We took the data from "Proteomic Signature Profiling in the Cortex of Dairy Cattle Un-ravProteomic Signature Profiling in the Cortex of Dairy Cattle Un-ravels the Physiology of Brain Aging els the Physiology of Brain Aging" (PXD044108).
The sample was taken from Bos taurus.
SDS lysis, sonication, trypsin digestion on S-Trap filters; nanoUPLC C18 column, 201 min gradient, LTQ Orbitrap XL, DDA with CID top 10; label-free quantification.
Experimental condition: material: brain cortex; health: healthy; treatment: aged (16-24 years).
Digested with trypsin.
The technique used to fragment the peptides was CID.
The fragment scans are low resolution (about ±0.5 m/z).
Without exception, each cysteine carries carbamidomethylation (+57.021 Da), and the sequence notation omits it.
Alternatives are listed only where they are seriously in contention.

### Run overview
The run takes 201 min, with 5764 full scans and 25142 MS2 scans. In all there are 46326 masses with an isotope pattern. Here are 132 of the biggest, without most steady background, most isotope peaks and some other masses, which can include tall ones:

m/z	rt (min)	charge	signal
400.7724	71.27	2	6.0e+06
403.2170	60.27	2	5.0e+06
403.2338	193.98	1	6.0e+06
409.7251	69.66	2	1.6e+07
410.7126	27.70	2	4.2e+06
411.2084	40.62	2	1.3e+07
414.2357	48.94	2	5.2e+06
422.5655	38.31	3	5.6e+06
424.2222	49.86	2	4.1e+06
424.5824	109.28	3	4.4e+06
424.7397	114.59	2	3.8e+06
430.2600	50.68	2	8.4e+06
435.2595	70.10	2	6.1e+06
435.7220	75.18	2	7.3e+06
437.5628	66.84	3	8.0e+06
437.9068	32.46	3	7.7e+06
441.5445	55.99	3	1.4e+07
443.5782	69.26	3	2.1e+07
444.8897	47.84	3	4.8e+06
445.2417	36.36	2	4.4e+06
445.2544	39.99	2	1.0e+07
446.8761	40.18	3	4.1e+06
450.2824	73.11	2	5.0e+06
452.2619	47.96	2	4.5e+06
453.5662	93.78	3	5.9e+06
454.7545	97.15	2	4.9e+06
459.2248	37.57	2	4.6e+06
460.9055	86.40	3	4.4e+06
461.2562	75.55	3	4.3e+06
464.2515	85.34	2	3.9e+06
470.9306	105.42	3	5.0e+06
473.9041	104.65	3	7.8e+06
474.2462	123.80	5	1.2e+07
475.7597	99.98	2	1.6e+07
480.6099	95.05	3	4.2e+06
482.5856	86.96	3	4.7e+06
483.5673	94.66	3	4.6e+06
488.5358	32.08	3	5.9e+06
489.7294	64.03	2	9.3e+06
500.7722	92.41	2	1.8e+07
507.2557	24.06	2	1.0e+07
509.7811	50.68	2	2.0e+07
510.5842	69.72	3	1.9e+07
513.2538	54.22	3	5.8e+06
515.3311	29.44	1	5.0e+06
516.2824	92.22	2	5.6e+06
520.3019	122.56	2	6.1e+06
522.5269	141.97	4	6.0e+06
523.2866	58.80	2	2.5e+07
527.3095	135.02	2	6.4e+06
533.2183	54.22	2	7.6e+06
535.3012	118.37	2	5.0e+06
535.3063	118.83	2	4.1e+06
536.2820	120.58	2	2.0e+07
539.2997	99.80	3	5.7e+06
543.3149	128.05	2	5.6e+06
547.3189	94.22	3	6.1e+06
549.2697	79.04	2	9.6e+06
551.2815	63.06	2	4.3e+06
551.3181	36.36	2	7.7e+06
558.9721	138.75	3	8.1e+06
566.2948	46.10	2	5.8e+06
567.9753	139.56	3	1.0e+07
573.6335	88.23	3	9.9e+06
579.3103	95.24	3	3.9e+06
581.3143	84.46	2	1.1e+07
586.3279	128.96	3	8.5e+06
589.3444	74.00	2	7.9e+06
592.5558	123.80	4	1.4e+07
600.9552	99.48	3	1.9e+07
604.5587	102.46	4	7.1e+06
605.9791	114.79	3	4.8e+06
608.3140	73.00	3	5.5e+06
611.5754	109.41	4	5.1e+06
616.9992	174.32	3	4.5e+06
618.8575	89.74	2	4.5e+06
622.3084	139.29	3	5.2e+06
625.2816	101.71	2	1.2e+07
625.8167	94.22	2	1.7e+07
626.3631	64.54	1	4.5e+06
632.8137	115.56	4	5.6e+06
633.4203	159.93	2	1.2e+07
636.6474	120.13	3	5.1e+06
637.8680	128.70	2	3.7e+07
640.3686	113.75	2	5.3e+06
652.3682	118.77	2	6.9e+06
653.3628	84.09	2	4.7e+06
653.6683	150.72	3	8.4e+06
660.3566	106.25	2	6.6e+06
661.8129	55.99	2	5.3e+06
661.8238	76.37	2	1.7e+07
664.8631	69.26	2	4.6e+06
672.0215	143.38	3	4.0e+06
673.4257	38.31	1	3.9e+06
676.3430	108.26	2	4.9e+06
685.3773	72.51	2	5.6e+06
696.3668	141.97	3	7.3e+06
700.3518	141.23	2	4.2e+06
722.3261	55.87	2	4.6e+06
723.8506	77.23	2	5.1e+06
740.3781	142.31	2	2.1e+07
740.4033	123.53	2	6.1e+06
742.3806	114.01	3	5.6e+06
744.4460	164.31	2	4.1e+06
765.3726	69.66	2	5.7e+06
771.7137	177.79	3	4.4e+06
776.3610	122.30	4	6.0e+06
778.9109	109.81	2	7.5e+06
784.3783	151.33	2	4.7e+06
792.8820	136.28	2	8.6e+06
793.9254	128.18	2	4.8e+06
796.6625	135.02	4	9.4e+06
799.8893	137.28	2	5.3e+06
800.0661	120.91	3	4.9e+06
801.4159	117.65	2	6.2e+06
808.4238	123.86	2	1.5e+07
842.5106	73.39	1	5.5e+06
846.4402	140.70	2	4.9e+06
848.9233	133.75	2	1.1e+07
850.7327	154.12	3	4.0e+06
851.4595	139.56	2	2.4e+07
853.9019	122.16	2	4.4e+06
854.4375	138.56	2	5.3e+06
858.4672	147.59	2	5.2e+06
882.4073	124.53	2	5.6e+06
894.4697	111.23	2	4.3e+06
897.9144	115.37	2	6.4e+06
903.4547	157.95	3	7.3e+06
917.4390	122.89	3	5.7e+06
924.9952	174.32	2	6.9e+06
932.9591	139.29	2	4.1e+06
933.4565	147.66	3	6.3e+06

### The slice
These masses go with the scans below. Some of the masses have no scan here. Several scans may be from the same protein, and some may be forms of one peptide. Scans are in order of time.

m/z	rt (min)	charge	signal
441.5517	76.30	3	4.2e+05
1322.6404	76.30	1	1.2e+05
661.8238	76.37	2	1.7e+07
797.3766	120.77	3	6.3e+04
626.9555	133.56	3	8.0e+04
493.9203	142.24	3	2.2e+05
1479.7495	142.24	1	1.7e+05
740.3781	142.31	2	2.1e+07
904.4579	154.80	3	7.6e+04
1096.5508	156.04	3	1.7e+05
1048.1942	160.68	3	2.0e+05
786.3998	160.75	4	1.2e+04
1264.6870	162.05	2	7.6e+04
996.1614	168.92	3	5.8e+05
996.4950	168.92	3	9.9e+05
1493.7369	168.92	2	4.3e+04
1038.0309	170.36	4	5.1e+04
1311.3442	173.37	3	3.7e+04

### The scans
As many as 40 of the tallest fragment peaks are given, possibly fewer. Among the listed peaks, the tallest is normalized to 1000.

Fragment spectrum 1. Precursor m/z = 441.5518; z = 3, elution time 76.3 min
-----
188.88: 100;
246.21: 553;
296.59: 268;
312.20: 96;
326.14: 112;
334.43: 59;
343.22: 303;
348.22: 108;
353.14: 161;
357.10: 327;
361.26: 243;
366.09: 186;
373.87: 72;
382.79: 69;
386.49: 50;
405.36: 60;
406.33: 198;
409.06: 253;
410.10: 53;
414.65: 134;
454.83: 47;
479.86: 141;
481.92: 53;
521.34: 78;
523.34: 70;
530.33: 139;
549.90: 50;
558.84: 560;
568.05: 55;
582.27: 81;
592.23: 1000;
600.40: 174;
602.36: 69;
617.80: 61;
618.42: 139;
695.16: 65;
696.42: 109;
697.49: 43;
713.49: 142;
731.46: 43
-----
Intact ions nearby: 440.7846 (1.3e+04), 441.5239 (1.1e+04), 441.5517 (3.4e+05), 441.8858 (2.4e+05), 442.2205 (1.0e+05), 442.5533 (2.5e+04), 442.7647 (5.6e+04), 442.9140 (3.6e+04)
Possible identities:
  TSASIGTLCADAR, probability 90%
Source protein: Myelin proteolipid protein (PLP1, P04116)
Annotated peaks: 592.23 [y5], 558.84 [y11-H2O²⁺], 246.21 [y2], 357.10 [b8-H2O²⁺], 343.22 [y3-H2O], 296.59 [y5²⁺], 361.26 [y3], 366.09 [b8²⁺], 600.40 [b7-H2O], 353.14 [y6²⁺], 713.49 [b8-H2O], 479.86 [y9-H2O²⁺], 530.33 [b11-H2O²⁺], 618.42 [b7], 523.34 [y10-H2O²⁺], 602.36 [y12-H2O²⁺], 568.05 [y11²⁺], 481.92 [b10²⁺], 731.46 [b8]

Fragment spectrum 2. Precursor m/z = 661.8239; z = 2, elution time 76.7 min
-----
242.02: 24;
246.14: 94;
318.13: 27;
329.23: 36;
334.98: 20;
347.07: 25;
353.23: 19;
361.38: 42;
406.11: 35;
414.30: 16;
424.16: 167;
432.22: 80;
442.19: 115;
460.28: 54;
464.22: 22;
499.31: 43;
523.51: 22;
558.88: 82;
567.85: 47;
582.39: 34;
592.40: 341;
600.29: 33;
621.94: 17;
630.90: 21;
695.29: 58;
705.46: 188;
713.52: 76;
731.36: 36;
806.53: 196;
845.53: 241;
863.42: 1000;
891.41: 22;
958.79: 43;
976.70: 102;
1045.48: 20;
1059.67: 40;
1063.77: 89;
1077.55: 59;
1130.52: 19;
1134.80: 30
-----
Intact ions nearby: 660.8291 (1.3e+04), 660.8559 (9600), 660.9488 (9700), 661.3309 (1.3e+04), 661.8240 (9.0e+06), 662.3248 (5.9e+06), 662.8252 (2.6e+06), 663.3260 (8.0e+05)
The same neutral mass as scan 1, at another charge and at about the same time. Recurring here: scan 1's b8, y2, y3, y5 and y11²⁺.
Possible identities:
  TSASIGTLCADAR, probability 99%
Source protein: Myelin proteolipid protein (PLP1, P04116)
Annotated peaks: 863.42 [y8], 592.40 [y5], 845.53 [y8-H2O], 806.53 [y7], 705.46 [y6], 442.19 [b5-H2O], 976.70 [y9], 246.14 [y2], 1063.77 [y10], 558.88 [y11-H2O²⁺], 432.22 [y4], 713.52 [b8-H2O], 1077.55 [b11], 460.28 [b5], 567.85 [y11²⁺], 499.31 [b6-H2O], 361.38 [y3], 1059.67 [b11-H2O], 731.36 [b8], 329.23 [b4-H2O], 600.29 [b7-H2O], 1134.80 [y11], 347.07 [b4], 242.02 [b3-H2O], 891.41 [b9], 1045.48 [y10-H2O], 1130.52 [b12-H2O], 414.30 [y4-H2O]

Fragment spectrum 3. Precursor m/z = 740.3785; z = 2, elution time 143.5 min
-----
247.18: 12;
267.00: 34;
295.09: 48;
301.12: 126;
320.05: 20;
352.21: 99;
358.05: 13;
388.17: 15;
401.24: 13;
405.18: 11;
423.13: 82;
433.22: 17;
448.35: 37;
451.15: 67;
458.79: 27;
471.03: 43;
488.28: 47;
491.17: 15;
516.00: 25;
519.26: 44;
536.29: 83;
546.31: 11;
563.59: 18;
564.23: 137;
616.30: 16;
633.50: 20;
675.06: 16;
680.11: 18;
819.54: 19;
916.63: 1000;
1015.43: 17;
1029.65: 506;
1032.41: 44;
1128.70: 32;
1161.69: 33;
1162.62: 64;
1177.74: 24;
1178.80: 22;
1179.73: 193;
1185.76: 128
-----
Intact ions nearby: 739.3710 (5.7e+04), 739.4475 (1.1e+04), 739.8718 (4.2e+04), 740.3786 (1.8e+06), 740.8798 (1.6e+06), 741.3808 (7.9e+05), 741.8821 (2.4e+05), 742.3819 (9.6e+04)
Possible identities:
  MYGVLPWNAFPGK, probability 99%
Source protein: Myelin proteolipid protein (PLP1, P04116)
Annotated peaks: 916.63 [y8], 1029.65 [y9], 1179.73 [b10], 564.23 [b5], 1185.76 [y11], 301.12 [y3], 352.21 [b3], 536.29 [a5], 423.13 [a4], 451.15 [b4], 1162.62 [b10-NH3], 295.09 [b2], 1032.41 [b9], 519.26 [y5], 448.35 [y4], 267.00 [a2], 1161.69 [b10-H2O], 1128.70 [y10], 458.79 [y8²⁺]

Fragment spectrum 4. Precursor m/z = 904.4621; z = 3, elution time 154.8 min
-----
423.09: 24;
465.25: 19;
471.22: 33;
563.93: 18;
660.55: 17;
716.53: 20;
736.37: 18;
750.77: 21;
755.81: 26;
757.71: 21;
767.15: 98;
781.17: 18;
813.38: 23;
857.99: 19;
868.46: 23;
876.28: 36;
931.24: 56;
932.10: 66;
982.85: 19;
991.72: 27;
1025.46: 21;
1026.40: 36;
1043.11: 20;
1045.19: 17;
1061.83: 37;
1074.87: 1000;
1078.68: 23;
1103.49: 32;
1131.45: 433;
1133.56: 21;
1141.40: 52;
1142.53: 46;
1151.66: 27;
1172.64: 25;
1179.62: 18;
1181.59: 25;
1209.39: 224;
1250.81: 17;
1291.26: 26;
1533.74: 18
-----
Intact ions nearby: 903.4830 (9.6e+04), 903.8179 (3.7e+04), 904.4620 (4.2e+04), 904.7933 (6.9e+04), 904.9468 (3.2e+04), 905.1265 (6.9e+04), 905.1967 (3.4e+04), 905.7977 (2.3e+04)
Possible identities:
  MYGVLPWNAFPGKVCGSNLLSICK, probability 90%
Source protein: Myelin proteolipid protein (PLP1, P04116)
Annotated peaks: 1074.87 [y19²⁺], 1131.45 [y20²⁺], 1209.39 [y22²⁺], 767.15 [y14²⁺], 876.28 [y16²⁺], 1026.40 [y18²⁺], 991.72 [y9], 1133.56 [y10-H2O], 1179.62 [b10]

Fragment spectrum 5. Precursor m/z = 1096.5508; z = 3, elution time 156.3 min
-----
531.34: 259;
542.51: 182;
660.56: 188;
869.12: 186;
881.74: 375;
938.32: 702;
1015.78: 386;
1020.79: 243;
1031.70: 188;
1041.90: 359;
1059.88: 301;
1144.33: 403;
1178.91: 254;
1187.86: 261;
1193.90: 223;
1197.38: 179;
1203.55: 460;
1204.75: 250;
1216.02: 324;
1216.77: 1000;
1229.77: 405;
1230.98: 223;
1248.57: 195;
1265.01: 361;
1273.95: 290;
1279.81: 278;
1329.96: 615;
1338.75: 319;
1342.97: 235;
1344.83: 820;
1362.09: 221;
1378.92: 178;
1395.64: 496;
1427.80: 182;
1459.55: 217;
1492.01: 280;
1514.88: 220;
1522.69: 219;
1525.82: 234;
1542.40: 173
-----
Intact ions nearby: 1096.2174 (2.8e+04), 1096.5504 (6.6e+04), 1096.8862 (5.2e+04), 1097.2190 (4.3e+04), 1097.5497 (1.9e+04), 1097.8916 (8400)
Possible identities:
  QLQELEDKQNADISAMQDTINKLENELR at M+1, probability 40%
  QLQELEDKQNADISAMQ[Deamidated]DTINKLENELR, probability 35%
  QLQELEDKQN[Deamidated]ADISAMQDTINKLENELR, probability 5%
  another sequence or form, probability 20%
Source protein: Neurofilament light polypeptide (NEFL, P02548), if the peptide is right
Annotated peaks for the leading candidate: 1344.83 [y11], 938.32 [y16²⁺], 1229.77 [y10], 881.74 [y15²⁺], 1216.02 [y21²⁺], 1273.95 [y22²⁺], 531.34 [y4], 1020.79 [b18-H2O²⁺], 1525.82 [b13], 1193.90 [b21²⁺], 1459.55 [y25²⁺], 660.56 [y5], 1378.92 [b24²⁺]

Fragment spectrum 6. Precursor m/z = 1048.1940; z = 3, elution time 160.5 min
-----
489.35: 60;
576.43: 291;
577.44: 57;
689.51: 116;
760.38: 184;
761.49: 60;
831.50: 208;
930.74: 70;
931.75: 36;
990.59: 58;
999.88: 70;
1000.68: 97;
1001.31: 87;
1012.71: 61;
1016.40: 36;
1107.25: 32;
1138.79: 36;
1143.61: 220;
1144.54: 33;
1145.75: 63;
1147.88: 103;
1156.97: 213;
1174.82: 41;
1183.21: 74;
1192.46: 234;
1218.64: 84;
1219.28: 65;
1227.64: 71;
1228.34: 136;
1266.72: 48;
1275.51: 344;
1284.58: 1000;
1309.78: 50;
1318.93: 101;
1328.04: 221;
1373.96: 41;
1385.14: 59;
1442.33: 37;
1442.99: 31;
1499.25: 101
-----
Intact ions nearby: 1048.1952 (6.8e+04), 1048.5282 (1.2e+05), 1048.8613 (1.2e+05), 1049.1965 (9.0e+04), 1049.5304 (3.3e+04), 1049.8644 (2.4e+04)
Possible identities:
  RSYSSSSGSLMPSLESLDLSQVAAISNDLK, probability 90%
Source protein: Neurofilament light polypeptide (NEFL, P02548)
Annotated peaks: 1284.58 [b25²⁺], 1275.51 [b25-H2O²⁺], 576.43 [y5], 1192.46 [b23²⁺], 1328.04 [b26²⁺], 1143.61 [b11], 1156.97 [b22²⁺], 831.50 [y8], 760.38 [y7], 689.51 [y6], 1147.88 [b22-H2O²⁺], 1318.93 [b26-H2O²⁺], 1000.68 [y19²⁺], 1218.64 [b24-H2O²⁺], 1183.21 [b23-H2O²⁺], 1227.64 [b24²⁺], 930.74 [y9], 999.88 [b19²⁺], 1145.75 [y11], 1012.71 [b10], 489.35 [y4], 761.49 [y7 iso1], 1385.14 [b27²⁺], 990.59 [b19-H2O²⁺], 577.44 [y5 iso1], 1309.78 [b13-H2O], 1373.96 [y13], 1442.33 [b28²⁺], 931.75 [y9 iso1], 1144.54 [b11 iso1], 1107.25 [b21²⁺]

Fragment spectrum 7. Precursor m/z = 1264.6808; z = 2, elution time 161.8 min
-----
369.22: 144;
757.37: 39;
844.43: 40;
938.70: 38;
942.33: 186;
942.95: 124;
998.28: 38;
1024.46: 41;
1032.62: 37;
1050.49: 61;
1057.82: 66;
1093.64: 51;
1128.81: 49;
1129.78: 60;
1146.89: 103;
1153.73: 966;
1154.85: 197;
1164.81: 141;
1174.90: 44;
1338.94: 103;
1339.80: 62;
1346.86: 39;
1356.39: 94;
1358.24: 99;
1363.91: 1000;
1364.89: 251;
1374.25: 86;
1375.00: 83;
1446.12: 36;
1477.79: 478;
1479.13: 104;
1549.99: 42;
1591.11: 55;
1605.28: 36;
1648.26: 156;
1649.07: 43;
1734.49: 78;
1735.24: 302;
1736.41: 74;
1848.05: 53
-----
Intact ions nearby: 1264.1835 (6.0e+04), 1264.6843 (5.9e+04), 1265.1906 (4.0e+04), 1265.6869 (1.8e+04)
Possible identities:
  FSTSGLSISGLNPLPNPSYLLPPR at M+1, probability 90%
Source protein: Alpha-internexin (INA, Q08DH7)
Annotated peaks: 1363.91 [y12], 1153.73 [y10], 1477.79 [y13], 1735.24 [y16], 1364.89 [y12 iso1], 1154.85 [y10 iso1], 942.33 [y8], 1648.26 [y15], 369.22 [y3], 1164.81 [b12], 1146.89 [b12-H2O], 1736.41 [y16 iso1], 1050.49 [b11], 1591.11 [y14], 1848.05 [y17], 1649.07 [y15 iso1], 1032.62 [b11-H2O]

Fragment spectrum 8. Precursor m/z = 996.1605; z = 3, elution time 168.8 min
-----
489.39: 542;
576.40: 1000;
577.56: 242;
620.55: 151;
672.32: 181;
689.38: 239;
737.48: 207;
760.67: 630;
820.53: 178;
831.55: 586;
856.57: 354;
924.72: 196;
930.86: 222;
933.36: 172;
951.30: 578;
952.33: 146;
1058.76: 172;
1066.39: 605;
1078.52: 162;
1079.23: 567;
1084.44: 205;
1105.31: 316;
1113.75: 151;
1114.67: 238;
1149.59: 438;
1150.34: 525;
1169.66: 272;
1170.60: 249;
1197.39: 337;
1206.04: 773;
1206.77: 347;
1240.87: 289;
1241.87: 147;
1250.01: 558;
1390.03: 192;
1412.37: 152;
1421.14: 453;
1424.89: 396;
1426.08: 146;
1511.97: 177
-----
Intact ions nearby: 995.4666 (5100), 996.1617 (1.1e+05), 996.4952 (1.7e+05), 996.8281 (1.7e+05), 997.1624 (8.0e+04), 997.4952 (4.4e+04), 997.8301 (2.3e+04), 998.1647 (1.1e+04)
Relative to scan 6, this peptide measures about 156.10 Da lighter. Recurring here: scan 6's y4, y5, y6, y7, y8 and y9. Moved by the same mass, divided by the ion's charge: that scan's b10 to 856.57 (b9 here), b22²⁺ to 1078.52 (b21²⁺ here), b24²⁺ to 1149.59 (b23²⁺ here), b25²⁺ to 1206.04 (b24²⁺ here), b26²⁺ to 1250.01 (b25²⁺ here).
Possible identities:
  SYSSSSGSLMPSLESLDLSQVAAISNDLK, probability 90%
Source protein: Neurofilament light polypeptide (NEFL, P02548)
Annotated peaks: 576.40 [y5], 1206.04 [b24²⁺], 760.67 [y7], 1066.39 [y20²⁺], 831.55 [y8], 1250.01 [b25²⁺], 489.39 [y4], 1421.14 [b28²⁺], 1149.59 [b23²⁺], 856.57 [b9], 1197.39 [b24-H2O²⁺], 1105.31 [b22-H2O²⁺], 1240.87 [b25-H2O²⁺ or y12-H2O], 577.56 [y5 iso1], 689.38 [y6], 930.86 [y9], 1084.44 [b11], 672.32 [y6-NH3], 1058.76 [y10], 1078.52 [b21²⁺]

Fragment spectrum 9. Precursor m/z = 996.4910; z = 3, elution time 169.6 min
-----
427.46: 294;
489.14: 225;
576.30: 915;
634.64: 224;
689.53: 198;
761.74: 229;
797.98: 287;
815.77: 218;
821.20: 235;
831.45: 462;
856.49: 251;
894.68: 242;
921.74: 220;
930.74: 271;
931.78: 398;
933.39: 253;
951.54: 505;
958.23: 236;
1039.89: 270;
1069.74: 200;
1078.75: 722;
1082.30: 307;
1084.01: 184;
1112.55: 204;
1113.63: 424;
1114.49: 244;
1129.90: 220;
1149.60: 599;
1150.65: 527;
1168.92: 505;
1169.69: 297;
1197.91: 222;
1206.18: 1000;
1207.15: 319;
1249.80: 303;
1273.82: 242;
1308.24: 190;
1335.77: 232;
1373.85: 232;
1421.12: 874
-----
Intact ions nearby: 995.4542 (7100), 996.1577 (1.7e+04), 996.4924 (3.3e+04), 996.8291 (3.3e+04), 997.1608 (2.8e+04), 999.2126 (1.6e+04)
Possible identities:
  SYSSSSGSLMPSLESLDLSQVAAISNDLK at M+1, probability 85%
  another sequence or form, probability 15%
Source protein: Neurofilament light polypeptide (NEFL, P02548)
Annotated peaks: 1206.18 [b24²⁺], 576.30 [y5], 1421.12 [b28²⁺], 1078.75 [b21²⁺], 1149.60 [b23²⁺], 831.45 [y8], 1249.80 [b25²⁺], 930.74 [y9], 856.49 [b9], 1373.85 [y13], 489.14 [y4], 921.74 [b18²⁺], 1069.74 [b21-H2O²⁺], 689.53 [y6]

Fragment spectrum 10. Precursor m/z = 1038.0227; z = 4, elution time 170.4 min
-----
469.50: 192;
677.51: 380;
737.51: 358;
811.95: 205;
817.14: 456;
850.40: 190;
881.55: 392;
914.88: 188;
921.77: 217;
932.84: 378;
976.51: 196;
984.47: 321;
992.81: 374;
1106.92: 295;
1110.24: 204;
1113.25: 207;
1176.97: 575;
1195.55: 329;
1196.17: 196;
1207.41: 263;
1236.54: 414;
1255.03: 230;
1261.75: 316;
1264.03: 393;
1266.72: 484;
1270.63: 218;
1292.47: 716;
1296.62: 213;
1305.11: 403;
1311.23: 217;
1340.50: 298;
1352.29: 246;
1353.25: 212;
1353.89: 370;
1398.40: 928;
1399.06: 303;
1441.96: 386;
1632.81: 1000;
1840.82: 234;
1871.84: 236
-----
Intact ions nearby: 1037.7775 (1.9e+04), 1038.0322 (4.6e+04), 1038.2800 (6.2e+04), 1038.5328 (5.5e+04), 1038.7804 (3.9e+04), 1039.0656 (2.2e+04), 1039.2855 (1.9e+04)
Possible identities:
  ALNEFHLGTVLTTDN[Deamidated]PDLFINSIGLVSPVEEDNNPQPK, probability 30%
  ALNEFHLGTVLTTDNPDLFIN[Deamidated]SIGLVSPVEEDNNPQPK, probability 30%
  ALN[Deamidated]EFHLGTVLTTDNPDLFINSIGLVSPVEEDNNPQPK, probability 15%
  ALNEFHLGTVLTTDNPDLFINSIGLVSPVEEDNNPQPK at M+1, probability 5%
  another sequence or form, probability 20%
Source protein: Prenylcysteine oxidase 1 (PCYOX1, F1N2K1), if the peptide is right
Annotated peaks for the leading candidate: 1292.47 [b24²⁺], 1266.72 [y11], 1264.03 [b23²⁺], 677.51 [y12²⁺], 1353.89 [y12], 1195.55 [b11], 1261.75 [y23²⁺], 1399.06 [b26²⁺], 1340.50 [b25-H2O²⁺], 1106.92 [b20²⁺], 1207.41 [b22²⁺], 1840.82 [b34²⁺], 1296.62 [b12], 811.95 [y15²⁺], 469.50 [y4]

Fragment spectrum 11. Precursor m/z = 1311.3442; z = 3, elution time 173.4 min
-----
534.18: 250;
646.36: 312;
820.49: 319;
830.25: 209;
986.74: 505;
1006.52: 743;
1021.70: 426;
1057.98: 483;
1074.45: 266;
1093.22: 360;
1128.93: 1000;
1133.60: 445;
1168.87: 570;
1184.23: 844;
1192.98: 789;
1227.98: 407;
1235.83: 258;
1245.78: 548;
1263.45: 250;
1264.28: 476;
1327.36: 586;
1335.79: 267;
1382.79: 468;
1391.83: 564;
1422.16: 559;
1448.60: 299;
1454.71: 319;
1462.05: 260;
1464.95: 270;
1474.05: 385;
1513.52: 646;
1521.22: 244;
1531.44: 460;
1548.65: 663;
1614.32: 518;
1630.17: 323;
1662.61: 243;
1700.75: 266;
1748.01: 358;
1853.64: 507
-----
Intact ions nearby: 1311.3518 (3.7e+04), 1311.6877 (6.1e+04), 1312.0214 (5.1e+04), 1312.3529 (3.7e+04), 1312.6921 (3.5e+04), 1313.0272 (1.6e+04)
Possible identities:
  QVHDEEVAELLATLQASSQAAAEVDVAVAKPDLSSALR, probability 90%
Source protein: Alpha-internexin (INA, Q08DH7)
Annotated peaks: 1128.93 [y23²⁺], 1192.98 [y24²⁺], 1006.52 [y20²⁺], 1548.65 [y31²⁺], 1391.83 [y28²⁺], 986.74 [y9], 1057.98 [y10], 1227.98 [y12], 1474.05 [b29²⁺], 1093.22 [y22²⁺], 1748.01 [b16], 646.36 [y6], 1448.60 [y29²⁺], 1464.95 [b29-H2O²⁺], 1700.75 [b33²⁺], 1235.83 [a11 or y36³⁺], 1662.61 [y33²⁺], 830.25 [b15-H2O²⁺]

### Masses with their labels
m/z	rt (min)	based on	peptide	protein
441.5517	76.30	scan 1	TSASIGTLCADAR	PLP1
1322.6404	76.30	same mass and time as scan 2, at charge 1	TSASIGTLCADAR	PLP1
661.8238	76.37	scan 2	TSASIGTLCADAR	PLP1
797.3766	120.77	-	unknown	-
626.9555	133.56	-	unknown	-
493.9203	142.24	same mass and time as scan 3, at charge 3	MYGVLPWNAFPGK	PLP1
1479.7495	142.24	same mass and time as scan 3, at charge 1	MYGVLPWNAFPGK	PLP1
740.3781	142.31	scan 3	MYGVLPWNAFPGK	PLP1
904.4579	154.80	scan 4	MYGVLPWNAFPGKVCGSNLLSICK	PLP1
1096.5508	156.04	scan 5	QLQELEDKQNADISAMQDTINKLENELR at M+1 (only a guess)	NEFL, if the peptide is right
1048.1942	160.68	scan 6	RSYSSSSGSLMPSLESLDLSQVAAISNDLK	NEFL
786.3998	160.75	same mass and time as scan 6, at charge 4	RSYSSSSGSLMPSLESLDLSQVAAISNDLK	NEFL
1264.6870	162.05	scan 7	FSTSGLSISGLNPLPNPSYLLPPR at M+1	INA
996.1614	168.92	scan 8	SYSSSSGSLMPSLESLDLSQVAAISNDLK	NEFL
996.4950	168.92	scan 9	SYSSSSGSLMPSLESLDLSQVAAISNDLK at M+1	NEFL
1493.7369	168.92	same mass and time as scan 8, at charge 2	SYSSSSGSLMPSLESLDLSQVAAISNDLK	NEFL
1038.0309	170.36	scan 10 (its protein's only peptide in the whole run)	ALNEFHLGTVLTTDN[Deamidated]PDLFINSIGLVSPVEEDNNPQPK (only a guess)	PCYOX1, if the peptide is right (rests on one peptide)
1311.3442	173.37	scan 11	QVHDEEVAELLATLQASSQAAAEVDVAVAKPDLSSALR	INA

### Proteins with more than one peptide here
- Scans 1, 2, 3 and 4: 3 peptides of Myelin proteolipid protein (PLP1, P04116). These scans cover residues 193-229 of its 277 residues.
- Scans 6, 8 and 9: 2 peptides of Neurofilament light polypeptide (NEFL, P02548). These scans cover residues 55-84 of its 555 residues. Scan 5 may belong here too.
- Scans 7 and 11: 2 peptides of Alpha-internexin (INA, Q08DH7). These scans cover residues 229-266 and 407-430 of its 499 residues.